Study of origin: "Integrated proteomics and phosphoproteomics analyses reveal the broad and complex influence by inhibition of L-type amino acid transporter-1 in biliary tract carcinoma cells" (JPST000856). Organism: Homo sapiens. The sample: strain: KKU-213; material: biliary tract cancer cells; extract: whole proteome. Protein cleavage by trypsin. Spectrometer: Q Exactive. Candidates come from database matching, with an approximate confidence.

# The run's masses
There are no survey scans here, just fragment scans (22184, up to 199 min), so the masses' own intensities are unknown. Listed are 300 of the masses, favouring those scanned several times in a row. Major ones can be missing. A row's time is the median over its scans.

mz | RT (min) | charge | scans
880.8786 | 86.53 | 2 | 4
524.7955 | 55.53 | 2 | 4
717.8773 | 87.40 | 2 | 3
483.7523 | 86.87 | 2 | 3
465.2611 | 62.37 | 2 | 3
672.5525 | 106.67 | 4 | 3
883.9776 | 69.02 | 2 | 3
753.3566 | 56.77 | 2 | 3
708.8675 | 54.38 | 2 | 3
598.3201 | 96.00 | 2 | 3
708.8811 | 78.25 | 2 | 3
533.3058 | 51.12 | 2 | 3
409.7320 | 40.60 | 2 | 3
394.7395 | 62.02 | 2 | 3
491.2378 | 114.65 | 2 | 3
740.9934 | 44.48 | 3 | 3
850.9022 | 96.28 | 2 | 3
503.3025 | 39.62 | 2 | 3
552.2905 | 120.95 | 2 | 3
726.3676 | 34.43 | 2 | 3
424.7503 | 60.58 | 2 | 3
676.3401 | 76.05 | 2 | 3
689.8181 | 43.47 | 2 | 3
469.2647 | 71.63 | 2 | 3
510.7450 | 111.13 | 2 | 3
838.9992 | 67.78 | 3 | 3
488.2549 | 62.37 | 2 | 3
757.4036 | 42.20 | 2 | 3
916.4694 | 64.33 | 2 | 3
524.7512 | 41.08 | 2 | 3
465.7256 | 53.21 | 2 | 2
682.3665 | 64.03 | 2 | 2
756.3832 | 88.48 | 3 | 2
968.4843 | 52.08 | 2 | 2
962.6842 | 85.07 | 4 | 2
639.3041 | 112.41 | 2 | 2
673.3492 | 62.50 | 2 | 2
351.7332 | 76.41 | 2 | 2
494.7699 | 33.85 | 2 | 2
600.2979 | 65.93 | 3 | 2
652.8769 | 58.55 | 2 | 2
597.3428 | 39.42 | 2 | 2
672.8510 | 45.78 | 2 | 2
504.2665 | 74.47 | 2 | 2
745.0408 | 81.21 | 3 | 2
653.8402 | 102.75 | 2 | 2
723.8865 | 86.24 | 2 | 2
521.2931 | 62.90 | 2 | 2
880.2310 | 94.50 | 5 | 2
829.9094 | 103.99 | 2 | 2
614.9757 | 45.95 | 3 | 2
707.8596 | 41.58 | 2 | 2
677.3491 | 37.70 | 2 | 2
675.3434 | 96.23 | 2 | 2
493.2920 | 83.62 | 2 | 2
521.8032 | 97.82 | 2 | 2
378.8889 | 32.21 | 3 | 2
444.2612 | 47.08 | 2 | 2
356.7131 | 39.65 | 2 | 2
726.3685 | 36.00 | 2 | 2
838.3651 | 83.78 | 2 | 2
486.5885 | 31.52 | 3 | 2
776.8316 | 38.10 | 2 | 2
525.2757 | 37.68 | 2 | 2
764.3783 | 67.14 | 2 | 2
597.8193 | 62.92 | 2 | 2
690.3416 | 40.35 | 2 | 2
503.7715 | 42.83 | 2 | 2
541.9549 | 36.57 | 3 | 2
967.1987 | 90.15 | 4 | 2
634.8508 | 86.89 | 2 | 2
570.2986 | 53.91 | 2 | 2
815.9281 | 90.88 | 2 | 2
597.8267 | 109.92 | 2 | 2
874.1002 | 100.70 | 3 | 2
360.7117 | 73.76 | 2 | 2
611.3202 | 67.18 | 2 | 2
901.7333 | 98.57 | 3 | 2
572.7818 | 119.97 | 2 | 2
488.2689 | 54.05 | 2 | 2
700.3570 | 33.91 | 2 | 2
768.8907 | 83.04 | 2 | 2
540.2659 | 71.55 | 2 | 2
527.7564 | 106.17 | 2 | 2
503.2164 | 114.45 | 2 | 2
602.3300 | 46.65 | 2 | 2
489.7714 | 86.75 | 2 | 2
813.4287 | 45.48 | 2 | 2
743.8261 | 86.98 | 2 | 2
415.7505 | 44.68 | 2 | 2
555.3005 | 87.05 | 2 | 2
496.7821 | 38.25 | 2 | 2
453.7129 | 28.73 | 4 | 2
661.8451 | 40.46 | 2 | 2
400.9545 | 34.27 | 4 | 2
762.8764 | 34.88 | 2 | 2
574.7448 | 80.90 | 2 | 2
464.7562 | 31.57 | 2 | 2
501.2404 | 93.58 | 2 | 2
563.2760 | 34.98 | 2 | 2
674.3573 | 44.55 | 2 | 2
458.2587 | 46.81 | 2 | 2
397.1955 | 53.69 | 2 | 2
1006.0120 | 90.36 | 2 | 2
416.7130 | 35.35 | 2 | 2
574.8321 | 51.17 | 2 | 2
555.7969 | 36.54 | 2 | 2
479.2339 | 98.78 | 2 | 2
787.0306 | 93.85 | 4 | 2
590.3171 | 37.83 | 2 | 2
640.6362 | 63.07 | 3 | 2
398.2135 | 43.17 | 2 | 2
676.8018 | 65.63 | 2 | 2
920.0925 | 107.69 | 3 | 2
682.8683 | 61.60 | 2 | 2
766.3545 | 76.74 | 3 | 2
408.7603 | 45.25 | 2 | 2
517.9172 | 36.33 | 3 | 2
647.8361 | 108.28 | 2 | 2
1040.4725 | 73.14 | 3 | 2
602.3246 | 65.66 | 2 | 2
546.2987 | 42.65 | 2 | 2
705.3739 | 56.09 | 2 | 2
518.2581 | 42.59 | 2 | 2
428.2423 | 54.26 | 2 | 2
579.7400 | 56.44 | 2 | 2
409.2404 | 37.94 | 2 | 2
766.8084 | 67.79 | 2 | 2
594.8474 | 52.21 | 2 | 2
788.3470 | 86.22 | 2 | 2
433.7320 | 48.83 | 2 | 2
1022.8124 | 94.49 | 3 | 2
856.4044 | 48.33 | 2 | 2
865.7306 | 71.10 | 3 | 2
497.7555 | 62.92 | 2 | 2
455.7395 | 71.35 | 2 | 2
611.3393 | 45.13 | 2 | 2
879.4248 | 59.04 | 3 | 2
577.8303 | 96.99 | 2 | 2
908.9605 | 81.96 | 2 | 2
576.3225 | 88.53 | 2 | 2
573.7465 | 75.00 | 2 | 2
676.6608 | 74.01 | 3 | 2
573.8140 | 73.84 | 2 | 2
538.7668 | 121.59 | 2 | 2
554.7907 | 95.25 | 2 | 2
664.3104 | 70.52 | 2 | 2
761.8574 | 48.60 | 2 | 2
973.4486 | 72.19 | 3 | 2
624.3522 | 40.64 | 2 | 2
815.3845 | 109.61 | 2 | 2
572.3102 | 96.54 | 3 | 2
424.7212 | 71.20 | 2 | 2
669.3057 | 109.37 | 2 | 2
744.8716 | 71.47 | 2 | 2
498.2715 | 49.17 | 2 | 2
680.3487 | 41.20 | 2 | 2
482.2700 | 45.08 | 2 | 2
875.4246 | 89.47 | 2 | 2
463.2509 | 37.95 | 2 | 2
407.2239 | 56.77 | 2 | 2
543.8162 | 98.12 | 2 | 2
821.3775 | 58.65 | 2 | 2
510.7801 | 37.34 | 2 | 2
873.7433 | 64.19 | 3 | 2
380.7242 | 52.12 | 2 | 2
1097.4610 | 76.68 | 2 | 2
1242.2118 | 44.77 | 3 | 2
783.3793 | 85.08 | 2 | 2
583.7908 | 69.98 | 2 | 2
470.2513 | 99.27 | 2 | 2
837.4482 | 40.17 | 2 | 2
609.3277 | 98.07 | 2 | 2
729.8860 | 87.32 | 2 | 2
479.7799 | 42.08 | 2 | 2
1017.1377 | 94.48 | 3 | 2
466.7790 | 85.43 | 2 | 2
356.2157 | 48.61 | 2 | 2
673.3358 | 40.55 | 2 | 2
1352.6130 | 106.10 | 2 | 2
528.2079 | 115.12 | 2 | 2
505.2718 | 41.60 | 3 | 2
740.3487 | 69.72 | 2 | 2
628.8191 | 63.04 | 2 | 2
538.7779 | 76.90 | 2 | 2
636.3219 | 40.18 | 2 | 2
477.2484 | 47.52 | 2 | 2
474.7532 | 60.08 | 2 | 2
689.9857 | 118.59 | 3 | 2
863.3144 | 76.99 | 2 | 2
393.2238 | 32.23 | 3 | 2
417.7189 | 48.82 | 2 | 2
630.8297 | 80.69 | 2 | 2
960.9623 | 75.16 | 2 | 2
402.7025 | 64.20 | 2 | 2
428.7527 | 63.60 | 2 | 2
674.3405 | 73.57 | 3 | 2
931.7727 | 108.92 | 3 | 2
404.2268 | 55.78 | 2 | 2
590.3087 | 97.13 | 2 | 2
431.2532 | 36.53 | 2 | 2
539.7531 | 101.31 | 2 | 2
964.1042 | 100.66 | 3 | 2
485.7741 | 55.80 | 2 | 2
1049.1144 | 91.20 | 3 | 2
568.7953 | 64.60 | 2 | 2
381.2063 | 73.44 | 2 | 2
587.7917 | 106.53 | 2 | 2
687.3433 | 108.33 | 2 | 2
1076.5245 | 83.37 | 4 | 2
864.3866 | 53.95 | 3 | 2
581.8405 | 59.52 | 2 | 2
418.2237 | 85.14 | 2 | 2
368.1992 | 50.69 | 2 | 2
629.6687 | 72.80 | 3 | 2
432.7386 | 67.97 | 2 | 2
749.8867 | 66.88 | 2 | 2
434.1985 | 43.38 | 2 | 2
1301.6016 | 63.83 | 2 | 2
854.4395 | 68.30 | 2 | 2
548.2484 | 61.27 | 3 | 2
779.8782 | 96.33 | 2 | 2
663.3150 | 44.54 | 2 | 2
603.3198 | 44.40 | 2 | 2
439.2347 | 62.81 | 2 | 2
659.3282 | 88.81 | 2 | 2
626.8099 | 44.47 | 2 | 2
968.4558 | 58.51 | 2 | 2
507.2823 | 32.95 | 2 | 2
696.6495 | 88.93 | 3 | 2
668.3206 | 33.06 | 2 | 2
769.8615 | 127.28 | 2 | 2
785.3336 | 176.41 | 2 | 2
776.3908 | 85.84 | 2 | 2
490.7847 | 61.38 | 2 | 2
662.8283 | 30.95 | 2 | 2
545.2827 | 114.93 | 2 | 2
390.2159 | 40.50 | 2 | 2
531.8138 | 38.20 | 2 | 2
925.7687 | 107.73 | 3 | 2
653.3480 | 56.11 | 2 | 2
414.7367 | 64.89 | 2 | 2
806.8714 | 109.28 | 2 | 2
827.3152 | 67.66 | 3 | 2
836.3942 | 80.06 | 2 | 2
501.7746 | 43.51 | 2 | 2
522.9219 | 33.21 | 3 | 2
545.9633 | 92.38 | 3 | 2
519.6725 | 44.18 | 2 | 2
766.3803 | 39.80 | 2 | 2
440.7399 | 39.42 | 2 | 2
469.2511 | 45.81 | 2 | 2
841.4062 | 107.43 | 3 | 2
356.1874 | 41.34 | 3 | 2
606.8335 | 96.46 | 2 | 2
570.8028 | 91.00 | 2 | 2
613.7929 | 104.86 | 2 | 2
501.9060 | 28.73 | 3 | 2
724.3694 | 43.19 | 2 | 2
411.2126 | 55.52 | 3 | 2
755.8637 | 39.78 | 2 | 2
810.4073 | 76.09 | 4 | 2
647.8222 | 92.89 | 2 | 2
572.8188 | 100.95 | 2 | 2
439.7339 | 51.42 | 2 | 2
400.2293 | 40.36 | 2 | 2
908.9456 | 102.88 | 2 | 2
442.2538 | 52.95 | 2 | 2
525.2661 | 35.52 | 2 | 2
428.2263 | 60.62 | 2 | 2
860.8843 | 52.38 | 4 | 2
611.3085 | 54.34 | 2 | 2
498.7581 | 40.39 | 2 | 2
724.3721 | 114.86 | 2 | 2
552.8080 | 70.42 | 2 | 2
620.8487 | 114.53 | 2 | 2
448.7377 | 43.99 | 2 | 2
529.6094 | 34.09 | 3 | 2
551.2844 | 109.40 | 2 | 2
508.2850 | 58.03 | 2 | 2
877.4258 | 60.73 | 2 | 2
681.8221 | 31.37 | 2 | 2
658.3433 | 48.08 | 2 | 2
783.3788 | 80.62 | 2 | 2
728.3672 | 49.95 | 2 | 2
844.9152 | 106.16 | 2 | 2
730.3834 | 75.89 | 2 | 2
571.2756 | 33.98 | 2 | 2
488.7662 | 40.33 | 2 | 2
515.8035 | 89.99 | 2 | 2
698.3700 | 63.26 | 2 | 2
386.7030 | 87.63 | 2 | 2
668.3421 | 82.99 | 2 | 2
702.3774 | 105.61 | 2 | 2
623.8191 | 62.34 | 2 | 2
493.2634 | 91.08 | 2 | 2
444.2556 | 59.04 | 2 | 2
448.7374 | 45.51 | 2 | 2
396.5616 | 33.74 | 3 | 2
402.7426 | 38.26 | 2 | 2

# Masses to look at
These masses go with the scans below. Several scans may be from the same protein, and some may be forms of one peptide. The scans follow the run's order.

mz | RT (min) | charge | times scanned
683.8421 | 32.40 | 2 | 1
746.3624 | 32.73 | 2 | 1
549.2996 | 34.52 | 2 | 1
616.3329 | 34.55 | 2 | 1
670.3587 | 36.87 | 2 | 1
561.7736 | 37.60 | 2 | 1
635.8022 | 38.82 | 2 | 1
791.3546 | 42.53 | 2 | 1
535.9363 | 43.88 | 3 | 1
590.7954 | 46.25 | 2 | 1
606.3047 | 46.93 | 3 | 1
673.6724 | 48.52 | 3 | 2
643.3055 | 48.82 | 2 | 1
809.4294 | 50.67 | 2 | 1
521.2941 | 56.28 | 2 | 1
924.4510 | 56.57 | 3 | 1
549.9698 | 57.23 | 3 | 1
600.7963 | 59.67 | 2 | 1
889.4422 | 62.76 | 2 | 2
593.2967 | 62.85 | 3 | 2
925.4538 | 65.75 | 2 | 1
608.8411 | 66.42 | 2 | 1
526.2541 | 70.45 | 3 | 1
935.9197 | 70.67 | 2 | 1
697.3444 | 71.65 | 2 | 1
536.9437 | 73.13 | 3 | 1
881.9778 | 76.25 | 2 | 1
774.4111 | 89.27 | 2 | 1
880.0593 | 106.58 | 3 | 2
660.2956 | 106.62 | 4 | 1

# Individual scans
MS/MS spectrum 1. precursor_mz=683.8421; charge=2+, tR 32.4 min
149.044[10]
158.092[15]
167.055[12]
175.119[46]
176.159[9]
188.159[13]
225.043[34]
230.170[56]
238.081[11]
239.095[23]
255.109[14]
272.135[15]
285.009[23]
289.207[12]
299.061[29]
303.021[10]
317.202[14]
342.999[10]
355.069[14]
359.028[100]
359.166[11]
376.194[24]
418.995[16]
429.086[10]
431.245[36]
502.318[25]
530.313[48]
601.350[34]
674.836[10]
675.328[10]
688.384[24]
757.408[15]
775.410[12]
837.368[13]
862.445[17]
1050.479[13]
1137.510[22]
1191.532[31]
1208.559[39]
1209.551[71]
Interpreted peaks: y1-NH3 (158.092); y1 (175.119); tag ion (230.170); y2-NH3 (272.135); a1 (289.207); b1 (317.202); y3-NH3 (359.166); y3 (376.194); b3 (431.245); a4 (502.318); b4 (530.313); b5 (601.350); prec-H2O++ (674.836); prec-NH3++ (675.328); b6 (688.384); b7-H2O (757.408); b7 (775.410); y8 (837.368); b8 (862.445); y11 (1050.479)
Candidate: [TMT6plex]-SGGVASSSESNR
Probability correct: 99%

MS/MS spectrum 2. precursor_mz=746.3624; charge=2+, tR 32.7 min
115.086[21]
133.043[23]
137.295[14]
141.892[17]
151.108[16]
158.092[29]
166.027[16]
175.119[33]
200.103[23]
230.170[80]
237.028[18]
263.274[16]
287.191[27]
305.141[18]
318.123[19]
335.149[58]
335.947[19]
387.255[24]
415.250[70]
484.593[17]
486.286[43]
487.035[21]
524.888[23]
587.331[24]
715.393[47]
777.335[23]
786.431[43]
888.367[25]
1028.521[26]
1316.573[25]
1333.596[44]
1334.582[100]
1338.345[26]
Interpreted peaks: imm C(cam) (133.043); y1-NH3 (158.092); y1 (175.119); internal QA (200.103); tag ion (230.170); b1 (287.191); y2-NH3 (318.123); y2 (335.149); a2 (387.255); b2 (415.250); b3 (486.286); b4 (587.331); b5 (715.393); y6 (777.335); b6 (786.431); y7-NH3 (888.367); b8 (1028.521)
Candidate: [TMT6plex]-GQATQAQNEC[Carbamidomethyl]R
Probability correct: 99%

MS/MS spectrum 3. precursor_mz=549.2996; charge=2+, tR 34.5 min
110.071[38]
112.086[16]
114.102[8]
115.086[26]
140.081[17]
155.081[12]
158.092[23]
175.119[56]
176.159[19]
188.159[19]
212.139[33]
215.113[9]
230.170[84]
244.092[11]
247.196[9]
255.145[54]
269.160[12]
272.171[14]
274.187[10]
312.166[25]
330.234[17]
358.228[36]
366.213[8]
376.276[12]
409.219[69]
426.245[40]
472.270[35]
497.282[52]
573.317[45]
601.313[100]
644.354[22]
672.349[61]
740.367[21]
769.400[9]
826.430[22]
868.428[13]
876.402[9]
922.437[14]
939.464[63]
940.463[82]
Interpreted peaks: imm R-NH3 (112.086); internal PG (155.081); y1-NH3 (158.092); y1 (175.119); tag ion (230.170); internal NE (244.092); y2-NH3 (255.145); y2 (272.171); y3-NH3 (312.166); a1 (330.234); b1 (358.228); y4-NH3 (409.219); y4 (426.245); b2 (472.270); y5 (497.282); a3 (573.317); b3 (601.313); a4 (644.354); b4 (672.349); y7 (740.367); b5 (769.400); b6 (826.430)
Candidate: [TMT6plex]-QNEAPGPR
Probability correct: 99%

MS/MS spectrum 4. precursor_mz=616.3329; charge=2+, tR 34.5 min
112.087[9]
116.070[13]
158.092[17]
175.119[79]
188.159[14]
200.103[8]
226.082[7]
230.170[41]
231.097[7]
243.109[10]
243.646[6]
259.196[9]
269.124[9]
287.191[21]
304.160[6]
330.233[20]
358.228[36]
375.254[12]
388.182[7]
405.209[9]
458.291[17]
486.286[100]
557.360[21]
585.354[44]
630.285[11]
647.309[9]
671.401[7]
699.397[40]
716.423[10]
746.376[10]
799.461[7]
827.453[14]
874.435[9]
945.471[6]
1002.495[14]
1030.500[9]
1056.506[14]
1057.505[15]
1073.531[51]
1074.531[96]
Interpreted peaks: imm R-NH3 (112.087); y1-NH3 (158.092); y1 (175.119); internal AQ (200.103); tag ion (230.170); internal TE (231.097); internal NQ (243.109); a1 (259.196); b1 (287.191); y2 (304.160); a2 (330.233); b2 (358.228); y3-NH3 (388.182); y3 (405.209); a3 (458.291); b3 (486.286); a4 (557.360); b4 (585.354); y5-NH3 (630.285); y5 (647.309); a5 (671.401); b5 (699.397); y6 (746.376); a6 (799.461); b6 (827.453); y7 (874.435); y8 (945.471)
Candidate: [TMT6plex]-GAQVNQTER
Probability correct: 99%

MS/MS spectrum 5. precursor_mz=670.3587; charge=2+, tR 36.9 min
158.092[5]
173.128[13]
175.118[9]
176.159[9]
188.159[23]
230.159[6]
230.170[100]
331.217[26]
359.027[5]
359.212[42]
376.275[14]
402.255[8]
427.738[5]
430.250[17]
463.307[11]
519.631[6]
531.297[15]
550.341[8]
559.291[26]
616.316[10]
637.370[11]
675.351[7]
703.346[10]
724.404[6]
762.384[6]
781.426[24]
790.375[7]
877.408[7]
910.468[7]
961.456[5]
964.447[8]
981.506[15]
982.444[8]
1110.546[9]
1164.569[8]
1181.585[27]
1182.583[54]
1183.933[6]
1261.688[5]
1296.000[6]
Interpreted peaks: tag ion (230.170); a1 (331.217); b1 (359.212); y1 (376.275); a2 (402.255); b2 (430.250); y2 (463.307); a3 (531.297); y3 (550.341); b3 (559.291); b4 (616.316); y4 (637.370); a5 (675.351); b5 (703.346); y5 (724.404); a6 (762.384); y6 (781.426); b6 (790.375); b7 (877.408); y7 (910.468); b8 (964.447); y8 (981.506)
Candidate: [TMT6plex]-EAEGSSSSK[TMT6plex]
Probability correct: 99%

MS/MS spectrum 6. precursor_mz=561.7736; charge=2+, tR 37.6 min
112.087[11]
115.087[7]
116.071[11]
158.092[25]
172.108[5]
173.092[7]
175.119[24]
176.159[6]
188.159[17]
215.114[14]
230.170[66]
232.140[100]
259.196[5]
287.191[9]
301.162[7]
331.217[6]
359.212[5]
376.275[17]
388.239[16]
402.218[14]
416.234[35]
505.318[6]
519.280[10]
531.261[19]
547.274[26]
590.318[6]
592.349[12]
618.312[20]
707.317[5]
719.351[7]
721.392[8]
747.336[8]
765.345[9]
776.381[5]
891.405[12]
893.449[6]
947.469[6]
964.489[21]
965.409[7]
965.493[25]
Interpreted peaks: imm R-NH3 (112.087); y1-NH3 (158.092); internal AT (173.092); y1 (175.119); y2-NH3 (215.114); tag ion (230.170); y2 (232.140); a1 (259.196); b1 (287.191); a2 (388.239); b2 (416.234); a3 (519.280); b3 (547.274); a4 (590.318); b4 (618.312); y7 (707.317); b6 (776.381); b7 (891.405)
Candidate: [TMT6plex]-GEMATGN[Deamidated]GR
Probability correct: 99%

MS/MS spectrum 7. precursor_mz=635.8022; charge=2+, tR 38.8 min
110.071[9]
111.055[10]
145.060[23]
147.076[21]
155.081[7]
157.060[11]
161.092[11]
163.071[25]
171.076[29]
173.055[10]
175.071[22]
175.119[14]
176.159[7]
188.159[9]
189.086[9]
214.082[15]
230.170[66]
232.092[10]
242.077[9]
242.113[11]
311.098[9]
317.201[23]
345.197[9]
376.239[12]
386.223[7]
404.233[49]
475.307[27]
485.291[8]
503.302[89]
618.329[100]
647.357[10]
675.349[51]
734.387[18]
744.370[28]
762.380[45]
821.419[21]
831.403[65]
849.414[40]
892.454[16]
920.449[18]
Interpreted peaks: y2-H2O (145.060); internal SS-CO (147.076); internal SS-H2O (157.060); internal TS-CO (161.092); y2 (163.071); internal TS-H2O (171.076); internal N[Deamidated]G (173.055); internal SS (175.071); internal TS (189.086); tag ion (230.170); y3-H2O (232.092); b1 (317.201); a2 (376.239); b2-H2O (386.223); b2 (404.233); a3 (475.307); b3-H2O (485.291); b3 (503.302); b4 (618.329); a5 (647.357); b5 (675.349); a6 (734.387); b6-H2O (744.370); b6 (762.380); a7 (821.419); b7-H2O (831.403); b7 (849.414); a8 (892.454); b8 (920.449)
Candidate: [TMT6plex]-SSVN[Deamidated]GSSATSSG
Probability correct: 99%

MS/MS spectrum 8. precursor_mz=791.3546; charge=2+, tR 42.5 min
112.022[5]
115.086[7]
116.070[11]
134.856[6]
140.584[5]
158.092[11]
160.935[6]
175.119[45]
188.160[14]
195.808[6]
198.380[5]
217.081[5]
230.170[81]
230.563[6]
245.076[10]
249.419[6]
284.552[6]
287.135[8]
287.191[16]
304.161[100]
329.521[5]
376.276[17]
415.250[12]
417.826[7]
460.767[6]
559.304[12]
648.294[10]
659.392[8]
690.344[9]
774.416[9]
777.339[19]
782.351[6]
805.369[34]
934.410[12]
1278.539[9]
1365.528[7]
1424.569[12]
Interpreted peaks: y1-NH3 (158.092); y1 (175.119); internal DE-CO (217.081); tag ion (230.170); internal DE (245.076); y2-NH3 (287.135); b1 (287.191); y2 (304.161); b2 (415.250); b4 (559.304); y6 (648.294); b5 (690.344); y7 (777.339); prec-H2O++ (782.351); b6 (805.369); b7 (934.410); b11 (1278.539)
Candidate: [TMT6plex]-GQGSMDEGTADER
Probability correct: 99%

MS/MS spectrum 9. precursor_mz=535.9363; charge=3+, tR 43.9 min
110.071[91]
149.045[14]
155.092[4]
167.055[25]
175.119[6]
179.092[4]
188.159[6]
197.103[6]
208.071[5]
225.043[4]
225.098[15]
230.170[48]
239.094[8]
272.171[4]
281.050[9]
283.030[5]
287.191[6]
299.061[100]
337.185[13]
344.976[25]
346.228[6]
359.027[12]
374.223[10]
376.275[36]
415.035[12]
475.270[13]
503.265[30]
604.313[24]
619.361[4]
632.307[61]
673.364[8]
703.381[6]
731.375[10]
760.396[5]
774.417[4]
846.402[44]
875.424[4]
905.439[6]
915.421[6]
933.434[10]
Interpreted peaks: imm H (110.071); internal SH-CO (197.103); internal SH (225.098); tag ion (230.170); b1 (287.191); y3++ (337.185); a2 (346.228); b2 (374.223); y1 (376.275); a3 (475.270); b3 (503.265); a4 (604.313); b4 (632.307); y3 (673.364); a5 (703.381); b5 (731.375); y4 (760.396); b6 (846.402); y5 (875.424); a7 (905.439); b7-H2O (915.421); b7 (933.434)
Candidate: [TMT6plex]-GSEEVDSHC[Carbamidomethyl]K[TMT6plex]
Probability correct: 99%

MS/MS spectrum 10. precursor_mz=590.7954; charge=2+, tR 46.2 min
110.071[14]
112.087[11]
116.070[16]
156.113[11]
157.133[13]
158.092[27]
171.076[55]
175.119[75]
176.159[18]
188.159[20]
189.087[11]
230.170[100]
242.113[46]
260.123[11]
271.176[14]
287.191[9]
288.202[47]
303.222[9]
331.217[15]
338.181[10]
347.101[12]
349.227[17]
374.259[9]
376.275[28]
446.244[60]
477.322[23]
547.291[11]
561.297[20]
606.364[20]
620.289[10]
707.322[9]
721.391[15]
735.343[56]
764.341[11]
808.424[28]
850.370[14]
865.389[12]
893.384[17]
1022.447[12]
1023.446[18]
Interpreted peaks: imm R-NH3 (112.087); y1-NH3 (158.092); y1 (175.119); tag ion (230.170); y2-NH3 (271.176); y2 (288.202); a1 (303.222); b1 (331.217); internal C[Carbamidomethyl]GE (347.101); b2 (446.244); b3 (547.291); b4 (707.322); y6 (735.343); b5 (764.341); y7 (850.370); a6 (865.389); b6 (893.384)
Candidate: [TMT6plex]-TN[Deamidated]TC[Carbamidomethyl]GELR
Probability correct: 99%

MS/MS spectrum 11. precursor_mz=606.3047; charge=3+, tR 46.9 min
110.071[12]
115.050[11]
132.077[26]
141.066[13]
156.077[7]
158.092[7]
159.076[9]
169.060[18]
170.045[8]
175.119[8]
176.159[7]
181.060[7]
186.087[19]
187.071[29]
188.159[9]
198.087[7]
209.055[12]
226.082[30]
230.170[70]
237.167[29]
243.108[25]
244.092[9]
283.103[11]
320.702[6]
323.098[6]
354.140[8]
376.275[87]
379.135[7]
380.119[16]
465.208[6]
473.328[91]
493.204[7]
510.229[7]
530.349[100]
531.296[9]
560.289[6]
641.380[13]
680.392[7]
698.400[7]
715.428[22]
Interpreted peaks: internal GG (115.050); internal QG-CO (158.092); internal GE-CO (159.076); internal GE-H2O (169.060); internal QG (186.087); internal GE (187.071); b2-NH3 (226.082); tag ion (230.170); y2++ (237.167); b2 (243.108); internal GEG (244.092); b3-NH3 (283.103); y1 (376.275); y2 (473.328); b6-NH3 (510.229); y3 (530.349); y4-NH3 (641.380); y5-NH3 (698.400); y5 (715.428)
Candidate: NQGGGLSSSGAGEGQGPK[TMT6plex]
Probability correct: 90%

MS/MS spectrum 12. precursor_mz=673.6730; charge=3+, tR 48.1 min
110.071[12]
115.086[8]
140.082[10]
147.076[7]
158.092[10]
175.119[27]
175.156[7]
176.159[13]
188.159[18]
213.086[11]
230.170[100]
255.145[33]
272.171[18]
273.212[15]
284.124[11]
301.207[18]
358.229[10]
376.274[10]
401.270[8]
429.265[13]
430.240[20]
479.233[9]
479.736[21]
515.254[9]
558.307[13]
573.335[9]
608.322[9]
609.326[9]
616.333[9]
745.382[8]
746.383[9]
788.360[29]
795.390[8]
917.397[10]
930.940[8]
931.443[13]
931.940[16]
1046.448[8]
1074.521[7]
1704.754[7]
Interpreted peaks: y1-NH3 (158.092); y1 (175.119); tag ion (230.170); y2-NH3 (255.145); y2 (272.171); a1 (273.212); b1 (301.207); b2 (358.229); a3 (401.270); b3 (429.265); y4 (430.240); b4 (558.307); b6 (788.360); b11++ (795.390); b7 (917.397); b8 (1046.448)
Candidate: [TMT6plex]-AGAEDDEEK[TMT6plex]GEGTPR
Probability correct: 99%

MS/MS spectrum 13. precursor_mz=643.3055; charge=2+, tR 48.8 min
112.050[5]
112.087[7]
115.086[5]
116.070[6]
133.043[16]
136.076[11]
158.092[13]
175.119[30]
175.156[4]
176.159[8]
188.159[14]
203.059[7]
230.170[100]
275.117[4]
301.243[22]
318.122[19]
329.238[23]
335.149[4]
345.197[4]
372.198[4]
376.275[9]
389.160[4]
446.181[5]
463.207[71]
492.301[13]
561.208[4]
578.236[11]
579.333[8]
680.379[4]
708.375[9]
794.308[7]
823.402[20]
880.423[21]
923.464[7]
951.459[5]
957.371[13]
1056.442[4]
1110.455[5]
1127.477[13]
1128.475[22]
Interpreted peaks: imm R-NH3 (112.087); imm C(cam) (133.043); imm Y (136.076); y1-NH3 (158.092); y1 (175.119); tag ion (230.170); a1 (301.243); y2-NH3 (318.122); b1 (329.238); y2 (335.149); y3-NH3 (389.160); y4-NH3 (446.181); y4 (463.207); b2 (492.301); y5-NH3 (561.208); y5 (578.236); b3 (579.333); a4 (680.379); b4 (708.375); y7 (794.308); b5 (823.402); b6 (880.423); a7 (923.464); b7 (951.459); y8 (957.371)
Candidate: [TMT6plex]-VYSEDGAC[Carbamidomethyl]R
Probability correct: 99%

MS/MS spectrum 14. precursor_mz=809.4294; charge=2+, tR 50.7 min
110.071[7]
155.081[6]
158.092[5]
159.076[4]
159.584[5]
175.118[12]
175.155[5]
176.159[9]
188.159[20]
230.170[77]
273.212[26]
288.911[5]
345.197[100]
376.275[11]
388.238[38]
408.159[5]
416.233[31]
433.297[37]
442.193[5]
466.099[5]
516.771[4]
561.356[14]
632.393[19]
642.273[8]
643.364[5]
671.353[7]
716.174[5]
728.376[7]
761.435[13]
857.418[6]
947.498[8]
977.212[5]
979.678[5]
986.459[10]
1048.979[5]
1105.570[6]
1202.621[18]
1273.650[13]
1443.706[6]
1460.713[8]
Interpreted peaks: internal PG (155.081); internal GT (159.076); tag ion (230.170); b1 (345.197); y1 (376.275); a2 (388.238); b2 (416.233); y2 (433.297); internal PGTGE (442.193); y3 (561.356); y4 (632.393); a5 (643.364); b5 (671.353); b6 (728.376); y5 (761.435); b7 (857.418); y7 (947.498); b8 (986.459); y9 (1105.570); y10 (1202.621); y11 (1273.650)
Candidate: [TMT6plex]-DAPGTGEEAQGK[TMT6plex]
Probability correct: 99%

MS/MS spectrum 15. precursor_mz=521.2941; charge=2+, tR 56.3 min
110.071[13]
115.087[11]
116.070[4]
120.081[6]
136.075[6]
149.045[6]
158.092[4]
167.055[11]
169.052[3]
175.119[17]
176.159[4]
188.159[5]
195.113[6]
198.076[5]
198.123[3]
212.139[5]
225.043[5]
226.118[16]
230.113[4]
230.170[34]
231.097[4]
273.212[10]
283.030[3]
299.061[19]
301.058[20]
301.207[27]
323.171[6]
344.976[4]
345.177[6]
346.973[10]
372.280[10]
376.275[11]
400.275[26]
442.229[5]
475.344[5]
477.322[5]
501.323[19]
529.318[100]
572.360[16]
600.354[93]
Interpreted peaks: internal PP (195.113); internal PQ-CO (198.123); internal PQ (226.118); y2-H2O (230.113); tag ion (230.170); y2-NH3 (231.097); a1 (273.212); b1 (301.207); internal PPQ (323.171); y3 (345.177); a2 (372.280); b2 (400.275); y4 (442.229); a3 (501.323); b3 (529.318); a4 (572.360); b4 (600.354)
Candidate: [TMT6plex]-AVEAPPQT
Probability correct: 98%

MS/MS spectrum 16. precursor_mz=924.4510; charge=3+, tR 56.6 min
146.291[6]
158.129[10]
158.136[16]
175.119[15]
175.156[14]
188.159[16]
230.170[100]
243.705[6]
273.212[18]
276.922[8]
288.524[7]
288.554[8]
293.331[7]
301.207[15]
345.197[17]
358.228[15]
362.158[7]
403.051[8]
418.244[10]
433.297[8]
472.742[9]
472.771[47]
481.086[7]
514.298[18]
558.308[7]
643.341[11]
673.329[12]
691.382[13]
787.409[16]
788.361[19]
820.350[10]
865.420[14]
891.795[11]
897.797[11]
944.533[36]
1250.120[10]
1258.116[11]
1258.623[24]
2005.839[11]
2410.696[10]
Compared with scan 12, this peptide measures about 752.33 Da heavier. Shared peaks include that scan's b1, b2, b4 and b6.
Interpreted peaks: tag ion (230.170); a1 (273.212); b1 (301.207); b2 (358.228); y2 (433.297); y6++ (472.771); b4 (558.308); b5 (673.329); y4 (691.382); b6 (788.361); b13-H3PO4++ (865.420); prec-H3PO4+++ (891.795); y6 (944.533)
Candidate: [TMT6plex]-AGAEDDEEK[TMT6plex]GEGT[Phospho]PREEGK[TMT6plex]
Probability correct: 99%

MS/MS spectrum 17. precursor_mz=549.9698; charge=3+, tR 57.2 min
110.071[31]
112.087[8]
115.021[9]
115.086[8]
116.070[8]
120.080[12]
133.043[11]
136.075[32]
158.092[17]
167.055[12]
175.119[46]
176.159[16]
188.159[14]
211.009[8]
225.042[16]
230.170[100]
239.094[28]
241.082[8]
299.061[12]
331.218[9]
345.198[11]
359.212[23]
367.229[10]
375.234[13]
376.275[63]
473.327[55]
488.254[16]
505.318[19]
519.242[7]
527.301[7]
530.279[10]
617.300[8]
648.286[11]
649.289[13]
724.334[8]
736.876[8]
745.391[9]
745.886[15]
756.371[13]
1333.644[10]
Interpreted peaks: imm R-NH3 (112.087); tag ion (230.170); a1 (331.218); b1 (359.212); y1 (376.275); b2 (488.254); y2 (505.318); b3 (617.300); y4-NH3 (745.391); b4-NH3 (756.371)
Candidate: [TMT6plex]-EEERLEQEK[TMT6plex]
Probability correct: 99%

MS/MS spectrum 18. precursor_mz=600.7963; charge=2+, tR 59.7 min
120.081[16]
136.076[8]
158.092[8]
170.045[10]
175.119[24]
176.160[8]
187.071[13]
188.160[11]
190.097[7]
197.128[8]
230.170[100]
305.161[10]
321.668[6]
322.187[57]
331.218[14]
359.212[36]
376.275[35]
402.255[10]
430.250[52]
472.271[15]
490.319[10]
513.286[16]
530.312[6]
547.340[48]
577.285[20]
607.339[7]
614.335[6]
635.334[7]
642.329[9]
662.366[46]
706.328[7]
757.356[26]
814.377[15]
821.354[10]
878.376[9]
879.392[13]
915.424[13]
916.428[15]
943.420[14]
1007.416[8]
Interpreted peaks: imm F (120.081); imm Y (136.076); y1-NH3 (158.092); y1 (175.119); tag ion (230.170); y2-NH3 (305.161); y2 (322.187); b3 (472.271); a4 (607.339); b4 (635.334)
Candidate: [TMT6plex]-GGQYEN[Deamidated]FR
Probability correct: 99%

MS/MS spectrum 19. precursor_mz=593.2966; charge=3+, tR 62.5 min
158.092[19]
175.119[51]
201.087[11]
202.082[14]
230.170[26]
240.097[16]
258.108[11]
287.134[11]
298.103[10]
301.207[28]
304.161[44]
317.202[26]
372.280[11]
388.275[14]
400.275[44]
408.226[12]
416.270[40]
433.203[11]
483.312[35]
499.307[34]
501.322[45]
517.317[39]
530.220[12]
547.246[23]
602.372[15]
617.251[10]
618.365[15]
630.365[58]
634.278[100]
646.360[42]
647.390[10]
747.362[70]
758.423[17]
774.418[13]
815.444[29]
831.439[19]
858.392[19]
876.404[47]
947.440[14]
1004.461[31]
Interpreted peaks: y1-NH3 (158.092); y1 (175.119); internal AE (201.087); internal SN (202.082); tag ion (230.170); internal EQ-H2O (240.097); internal EQ (258.108); y2-NH3 (287.134); y2 (304.161); b1 (317.202); a2 (388.275); b2 (416.270); y3 (433.203); b3-H2O (499.307); b3 (517.317); y4-NH3 (530.220); y4 (547.246); y5-NH3 (617.251); a4 (618.365); y5 (634.278); b4 (646.360); y6 (747.362); b5 (774.418); b6 (831.439); y7-H2O (858.392); y7 (876.404); y8 (947.440); y9 (1004.461)
Candidate: [TMT6plex]-SVTEQGAELSNEER
Probability correct: 99%

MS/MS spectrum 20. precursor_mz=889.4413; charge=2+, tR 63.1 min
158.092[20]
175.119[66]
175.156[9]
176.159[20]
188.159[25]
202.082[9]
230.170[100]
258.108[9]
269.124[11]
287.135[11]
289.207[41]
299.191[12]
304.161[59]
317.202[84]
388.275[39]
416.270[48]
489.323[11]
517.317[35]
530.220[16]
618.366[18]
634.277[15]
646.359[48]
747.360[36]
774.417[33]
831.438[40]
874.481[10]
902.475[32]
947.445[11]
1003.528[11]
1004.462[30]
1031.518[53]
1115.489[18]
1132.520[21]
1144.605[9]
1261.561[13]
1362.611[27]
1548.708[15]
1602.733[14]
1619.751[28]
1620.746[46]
The same neutral mass as scan 19, at another charge. Shared peaks include scan 19's b5, b6, y1, y2, y5, y6, y8 and y9.
Interpreted peaks: y1-NH3 (158.092); y1 (175.119); internal SN (202.082); tag ion (230.170); internal EQ (258.108); y2-NH3 (287.135); a1 (289.207); y2 (304.161); b1 (317.202); a2 (388.275); b2 (416.270); a3 (489.323); b3 (517.317); y4-NH3 (530.220); a4 (618.366); y5 (634.277); b4 (646.359); y6 (747.360); b5 (774.417); b6 (831.438); a7 (874.481); b7 (902.475); y8 (947.445); a8 (1003.528); y9 (1004.462); b8 (1031.518); y10-NH3 (1115.489); y10 (1132.520); b9 (1144.605); y11 (1261.561); y12 (1362.611)
Candidate: [TMT6plex]-SVTEQGAELSNEER
Probability correct: 99%

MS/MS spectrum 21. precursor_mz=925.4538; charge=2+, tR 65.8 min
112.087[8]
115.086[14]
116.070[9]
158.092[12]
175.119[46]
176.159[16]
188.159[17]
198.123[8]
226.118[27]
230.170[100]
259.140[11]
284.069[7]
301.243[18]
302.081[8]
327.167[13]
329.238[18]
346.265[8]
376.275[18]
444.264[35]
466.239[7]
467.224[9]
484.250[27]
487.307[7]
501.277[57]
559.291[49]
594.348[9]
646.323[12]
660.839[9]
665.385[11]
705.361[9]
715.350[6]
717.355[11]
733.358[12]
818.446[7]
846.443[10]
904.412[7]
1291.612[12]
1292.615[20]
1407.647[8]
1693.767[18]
Interpreted peaks: imm R-NH3 (112.087); y1-NH3 (158.092); y1 (175.119); internal PQ-CO (198.123); internal PQ (226.118); tag ion (230.170); y2-NH3 (259.140); a1 (301.243); internal PQT (327.167); b1 (329.238); b2 (444.264); y4-NH3 (484.250); y4 (501.277); b3 (559.291); b4 (646.323); a5 (705.361); b5-H2O (715.350); y6 (717.355); b5 (733.358); a6 (818.446); b6 (846.443); y12 (1291.612)
Candidate: [TMT6plex]-VDN[Deamidated]SSLTGESEPQTR
Probability correct: 99%

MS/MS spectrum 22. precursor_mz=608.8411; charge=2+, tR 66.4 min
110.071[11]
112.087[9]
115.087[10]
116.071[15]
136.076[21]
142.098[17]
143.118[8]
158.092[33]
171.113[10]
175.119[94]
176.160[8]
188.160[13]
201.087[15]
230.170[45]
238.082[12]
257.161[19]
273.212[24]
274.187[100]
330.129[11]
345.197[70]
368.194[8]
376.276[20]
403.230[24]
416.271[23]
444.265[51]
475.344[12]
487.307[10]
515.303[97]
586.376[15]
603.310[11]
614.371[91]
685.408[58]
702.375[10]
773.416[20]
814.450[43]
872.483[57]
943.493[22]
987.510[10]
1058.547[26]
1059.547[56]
Interpreted peaks: imm R-NH3 (112.087); internal VA-CO (143.118); y1-NH3 (158.092); internal VA (171.113); y1 (175.119); internal AE (201.087); tag ion (230.170); y2-NH3 (257.161); y2 (274.187); internal AEE (330.129); b1 (345.197); y3 (403.230); a2 (416.271); b2 (444.265); a3 (487.307); b3 (515.303); a4 (586.376); y5 (603.310); b4 (614.371); b5 (685.408); y6 (702.375); y7 (773.416); b6 (814.450); y8 (872.483); b7 (943.493)
Candidate: [TMT6plex]-DVAVAEEVR
Probability correct: 99%

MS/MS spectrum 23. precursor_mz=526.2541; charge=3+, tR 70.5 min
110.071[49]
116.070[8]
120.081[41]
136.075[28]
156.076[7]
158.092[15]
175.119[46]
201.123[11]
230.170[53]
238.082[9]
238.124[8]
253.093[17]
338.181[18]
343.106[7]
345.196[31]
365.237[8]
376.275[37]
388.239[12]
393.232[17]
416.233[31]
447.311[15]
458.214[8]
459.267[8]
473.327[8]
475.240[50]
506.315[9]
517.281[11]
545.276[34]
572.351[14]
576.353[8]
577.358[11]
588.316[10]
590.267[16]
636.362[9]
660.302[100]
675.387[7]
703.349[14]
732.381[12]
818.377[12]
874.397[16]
Interpreted peaks: imm H (110.071); imm Y (136.075); y1-NH3 (158.092); y1 (175.119); tag ion (230.170); y3++ (238.124); internal N[Deamidated]H (253.093); y2 (338.181); b1 (345.196); a2 (388.239); b2 (416.233); y3-NH3 (458.214); y3 (475.240); a3 (517.281); b3 (545.276); y4 (590.267); b4 (660.302); y5 (703.349); y6 (818.377); b6 (874.397)
Candidate: [TMT6plex]-DAEDVDLN[Deamidated]HYR
Probability correct: 99%

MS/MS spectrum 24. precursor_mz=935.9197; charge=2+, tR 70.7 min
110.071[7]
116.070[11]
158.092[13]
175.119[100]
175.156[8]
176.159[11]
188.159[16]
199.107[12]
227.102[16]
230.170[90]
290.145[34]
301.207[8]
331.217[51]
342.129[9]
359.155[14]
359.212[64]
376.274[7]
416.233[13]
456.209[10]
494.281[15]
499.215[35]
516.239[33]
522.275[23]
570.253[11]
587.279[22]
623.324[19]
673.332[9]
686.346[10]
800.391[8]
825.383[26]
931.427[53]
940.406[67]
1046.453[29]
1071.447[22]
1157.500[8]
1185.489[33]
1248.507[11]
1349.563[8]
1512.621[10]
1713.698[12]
Interpreted peaks: y1-NH3 (158.092); y1 (175.119); internal PE-CO (199.107); internal PE (227.102); tag ion (230.170); y2 (290.145); a1 (331.217); internal PED (342.129); b1 (359.212); a2 (494.281); y4-NH3 (499.215); y4 (516.239); b2 (522.275); y5-NH3 (570.253); y5 (587.279); b3 (623.324); y6 (686.346); y7 (800.391); b5 (825.383); y8 (931.427); b6 (940.406); y9 (1046.453); b7 (1071.447); a8 (1157.500); b8 (1185.489); y11 (1248.507); y12 (1349.563); y13 (1512.621)
Candidate: [TMT6plex]-EYTSDDMNVAPEDR
Probability correct: 99%

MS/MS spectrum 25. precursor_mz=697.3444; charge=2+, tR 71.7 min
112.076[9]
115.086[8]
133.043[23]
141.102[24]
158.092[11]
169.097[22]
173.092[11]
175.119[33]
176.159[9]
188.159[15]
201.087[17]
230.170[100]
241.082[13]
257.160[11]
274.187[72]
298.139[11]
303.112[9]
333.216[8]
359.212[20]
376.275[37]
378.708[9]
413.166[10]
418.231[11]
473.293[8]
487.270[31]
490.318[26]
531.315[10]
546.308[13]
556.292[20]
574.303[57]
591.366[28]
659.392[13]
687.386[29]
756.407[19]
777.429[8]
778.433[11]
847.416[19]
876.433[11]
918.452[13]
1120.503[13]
Interpreted peaks: y1-NH3 (158.092); y1 (175.119); tag ion (230.170); y2-NH3 (257.160); y2 (274.187); a1 (333.216); b2 (418.231); b3 (531.315); b6 (876.433); b8 (1120.503)
Candidate: [TMT6plex]-MGLTEDEDVR
Probability correct: 99%

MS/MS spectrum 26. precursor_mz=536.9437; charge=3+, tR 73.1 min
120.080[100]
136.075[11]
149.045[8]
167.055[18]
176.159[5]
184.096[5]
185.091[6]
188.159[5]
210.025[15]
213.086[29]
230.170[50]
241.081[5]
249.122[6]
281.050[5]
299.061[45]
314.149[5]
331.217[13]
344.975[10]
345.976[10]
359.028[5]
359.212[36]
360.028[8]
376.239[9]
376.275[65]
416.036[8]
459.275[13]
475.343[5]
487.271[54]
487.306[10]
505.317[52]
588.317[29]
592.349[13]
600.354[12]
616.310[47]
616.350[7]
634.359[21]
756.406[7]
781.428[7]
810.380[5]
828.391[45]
Interpreted peaks: imm F (120.080); internal PD-CO (185.091); internal PD (213.086); tag ion (230.170); a1 (331.217); b1 (359.212); y1 (376.275); a2 (459.275); b2 (487.271); y2-H2O (487.306); y2 (505.317); a3 (588.317); b3 (616.310); y3-H2O (616.350); y3 (634.359); y4 (781.428); b5-H2O (810.380); b5 (828.391)
Candidate: [TMT6plex]-EQEPDFEEK[TMT6plex]
Probability correct: 99%

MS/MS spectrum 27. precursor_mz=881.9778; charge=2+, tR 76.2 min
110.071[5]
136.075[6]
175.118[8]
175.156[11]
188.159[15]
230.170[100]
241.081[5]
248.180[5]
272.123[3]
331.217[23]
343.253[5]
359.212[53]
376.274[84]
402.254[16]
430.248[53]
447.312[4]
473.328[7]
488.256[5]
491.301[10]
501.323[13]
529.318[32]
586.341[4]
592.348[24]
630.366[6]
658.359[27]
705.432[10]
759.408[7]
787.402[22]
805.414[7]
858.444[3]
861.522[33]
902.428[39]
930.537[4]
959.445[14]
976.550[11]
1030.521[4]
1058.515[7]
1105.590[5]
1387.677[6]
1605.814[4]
Interpreted peaks: tag ion (230.170); internal N[Deamidated]GV (272.123); a1 (331.217); b1 (359.212); y1 (376.274); a2 (402.254); b2 (430.248); y2 (491.301); a3 (501.323); b3 (529.318); y3 (592.348); a4 (630.366); b4 (658.359); y4 (705.432); a5 (759.408); b5 (787.402); y6 (861.522); b6 (902.428); b7 (959.445); y7 (976.550); a8 (1030.521); b8 (1058.515); y8 (1105.590); b11 (1387.677)
Candidate: [TMT6plex]-EAVEEN[Deamidated]GVITDK[TMT6plex]
Probability correct: 99%

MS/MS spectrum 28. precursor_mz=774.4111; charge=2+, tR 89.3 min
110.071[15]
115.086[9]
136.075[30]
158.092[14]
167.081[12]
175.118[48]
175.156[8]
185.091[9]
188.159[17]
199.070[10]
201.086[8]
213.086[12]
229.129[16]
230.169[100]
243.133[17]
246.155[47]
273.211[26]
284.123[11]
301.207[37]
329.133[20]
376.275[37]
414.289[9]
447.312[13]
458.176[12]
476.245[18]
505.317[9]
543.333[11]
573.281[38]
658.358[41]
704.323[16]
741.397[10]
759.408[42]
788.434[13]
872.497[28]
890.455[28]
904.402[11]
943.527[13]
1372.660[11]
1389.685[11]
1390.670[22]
Interpreted peaks: tag ion (230.169); a1 (273.211); b1 (301.207); y1 (376.275); b2 (414.289); b3 (543.333); b4 (658.358); y5 (890.455)
Candidate: [TMT6plex]-ALEDSS[Phospho]FLK[TMT6plex]
Probability correct: 50%
Other candidates: [TMT6plex]-ALEDS[Phospho]SFLK[TMT6plex] 45%

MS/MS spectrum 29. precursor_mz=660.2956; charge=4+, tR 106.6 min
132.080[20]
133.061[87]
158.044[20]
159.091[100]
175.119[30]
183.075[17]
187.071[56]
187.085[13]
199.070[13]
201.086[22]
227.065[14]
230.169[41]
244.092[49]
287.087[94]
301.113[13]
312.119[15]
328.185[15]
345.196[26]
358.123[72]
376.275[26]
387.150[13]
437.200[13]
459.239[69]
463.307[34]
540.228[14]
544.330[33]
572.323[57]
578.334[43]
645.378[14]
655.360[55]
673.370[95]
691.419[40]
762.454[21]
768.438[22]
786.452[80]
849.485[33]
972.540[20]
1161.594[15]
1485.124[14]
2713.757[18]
Interpreted peaks: y1 (133.061); imm W (159.091); internal EA-H2O (183.075); internal GE (187.071); internal EA (201.086); tag ion (230.169); y2-H2O (244.092); y3-H2O (301.113); b1 (345.196); internal EAGE (387.150); b2 (459.239); a3 (544.330); b3 (572.323); a4 (645.378); b4-H2O (655.360); b4 (673.370); b5-H2O (768.438); b5 (786.452); b6 (972.540)
Candidate: [TMT6plex]-DNLTLWTSDTQGDEAEAGEGGEN
Probability correct: 90%

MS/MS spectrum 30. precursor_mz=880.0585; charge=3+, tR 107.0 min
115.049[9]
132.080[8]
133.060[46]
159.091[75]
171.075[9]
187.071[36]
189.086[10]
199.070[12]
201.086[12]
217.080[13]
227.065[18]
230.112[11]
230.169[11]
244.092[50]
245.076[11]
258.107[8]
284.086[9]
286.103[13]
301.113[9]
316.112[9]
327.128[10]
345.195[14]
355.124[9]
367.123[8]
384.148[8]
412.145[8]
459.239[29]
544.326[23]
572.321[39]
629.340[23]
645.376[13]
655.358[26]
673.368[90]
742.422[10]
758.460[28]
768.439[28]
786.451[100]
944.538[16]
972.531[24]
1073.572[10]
The same neutral mass as scan 29, in a different charge state and at about the same time. Recurring here: that scan's b1, b2, b3, b4, b5, b6 and y1.
Interpreted peaks: y1-H2O (115.049); y1 (133.060); imm W (159.091); internal TS-H2O (171.075); internal GE (187.071); internal TS (189.086); internal DT-H2O (199.070); internal EA (201.086); internal DT (217.080); internal TQ (230.112); tag ion (230.169); y2-H2O (244.092); y2-NH3 (245.076); internal EAG (258.107); y3-H2O (301.113); internal DEA (316.112); b1 (345.195); b2 (459.239); a3 (544.326); b3 (572.321); a4 (645.376); b4-H2O (655.358); b4 (673.368); a5 (758.460); b5-H2O (768.439); b5 (786.451); a6 (944.538); b6 (972.531); b7 (1073.572)
Candidate: [TMT6plex]-DNLTLWTSDTQGDEAEAGEGGEN
Probability correct: 90%

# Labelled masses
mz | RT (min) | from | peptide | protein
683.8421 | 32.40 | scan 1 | [TMT6plex]-SGGVASSSESNR | SF3A2
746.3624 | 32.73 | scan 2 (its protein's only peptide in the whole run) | [TMT6plex]-GQATQAQNEC[Carbamidomethyl]R | CNTRL (rests on one peptide)
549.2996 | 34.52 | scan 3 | [TMT6plex]-QNEAPGPR | BCAR3
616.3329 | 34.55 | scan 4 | [TMT6plex]-GAQVNQTER | BCAR3
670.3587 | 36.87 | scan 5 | [TMT6plex]-EAEGSSSSK[TMT6plex] | MED12
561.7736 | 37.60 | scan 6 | [TMT6plex]-GEMATGN[Deamidated]GR | VBP1
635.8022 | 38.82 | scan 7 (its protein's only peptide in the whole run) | [TMT6plex]-SSVN[Deamidated]GSSATSSG | BMI1 (rests on one peptide)
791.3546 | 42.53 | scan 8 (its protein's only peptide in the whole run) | [TMT6plex]-GQGSMDEGTADER | SCARB2 (rests on one peptide)
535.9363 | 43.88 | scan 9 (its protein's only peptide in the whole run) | [TMT6plex]-GSEEVDSHC[Carbamidomethyl]K[TMT6plex] | LAS1L (rests on one peptide)
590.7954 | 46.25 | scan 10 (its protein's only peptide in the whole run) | [TMT6plex]-TN[Deamidated]TC[Carbamidomethyl]GELR | DARS2 (rests on one peptide)
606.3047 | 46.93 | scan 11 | NQGGGLSSSGAGEGQGPK[TMT6plex] | EPRS1
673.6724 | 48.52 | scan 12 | [TMT6plex]-AGAEDDEEK[TMT6plex]GEGTPR | ZC3H18
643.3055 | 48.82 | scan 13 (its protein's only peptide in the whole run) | [TMT6plex]-VYSEDGAC[Carbamidomethyl]R | GRB7 (rests on one peptide)
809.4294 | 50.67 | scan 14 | [TMT6plex]-DAPGTGEEAQGK[TMT6plex] | SYNE2
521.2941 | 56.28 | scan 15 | [TMT6plex]-AVEAPPQT | DNTTIP1
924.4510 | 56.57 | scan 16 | [TMT6plex]-AGAEDDEEK[TMT6plex]GEGT[Phospho]PREEGK[TMT6plex] | ZC3H18
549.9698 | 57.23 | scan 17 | [TMT6plex]-EEERLEQEK[TMT6plex] | EIF5B
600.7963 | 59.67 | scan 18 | [TMT6plex]-GGQYEN[Deamidated]FR | ZC3H18
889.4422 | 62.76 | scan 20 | [TMT6plex]-SVTEQGAELSNEER | YWHAZ
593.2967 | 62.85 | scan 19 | [TMT6plex]-SVTEQGAELSNEER | YWHAZ
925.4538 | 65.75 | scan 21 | [TMT6plex]-VDN[Deamidated]SSLTGESEPQTR | ATP1A1 (or a close relative)
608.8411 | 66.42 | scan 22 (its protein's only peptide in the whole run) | [TMT6plex]-DVAVAEEVR | FBLIM1 (rests on one peptide)
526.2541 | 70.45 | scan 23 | [TMT6plex]-DAEDVDLN[Deamidated]HYR | PPP1R7
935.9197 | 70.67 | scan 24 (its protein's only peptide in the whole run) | [TMT6plex]-EYTSDDMNVAPEDR | ARFGEF1 (rests on one peptide)
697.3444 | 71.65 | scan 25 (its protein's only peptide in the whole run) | [TMT6plex]-MGLTEDEDVR | PLCD3 (rests on one peptide)
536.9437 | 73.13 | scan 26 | [TMT6plex]-EQEPDFEEK[TMT6plex] | ZC3H18
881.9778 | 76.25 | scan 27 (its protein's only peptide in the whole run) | [TMT6plex]-EAVEEN[Deamidated]GVITDK[TMT6plex] | PBK (rests on one peptide)
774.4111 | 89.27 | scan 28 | [TMT6plex]-ALEDSS[Phospho]FLK[TMT6plex] (site uncertain) | LMO7
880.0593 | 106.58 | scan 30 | [TMT6plex]-DNLTLWTSDTQGDEAEAGEGGEN | YWHAZ
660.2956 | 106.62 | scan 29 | [TMT6plex]-DNLTLWTSDTQGDEAEAGEGGEN | YWHAZ

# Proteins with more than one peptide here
- Scans 3 and 4: 2 peptides of Breast cancer anti-estrogen resistance protein 3 (BCAR3, O75815). These scans cover residues 462-469 and 792-800 of its 825 residues.
- Scans 12, 16, 18 and 26: 4 peptides of Zinc finger CCCH domain-containing protein 18 (ZC3H18, Q86VM9). These scans cover residues 150-168, 320-328 and 382-389 of its 953 residues.
- Scans 19, 20, 29 and 30: 2 peptides of 14-3-3 protein zeta/delta (YWHAZ, P63104). These scans cover residues 28-41 and 223-245 of its 245 residues.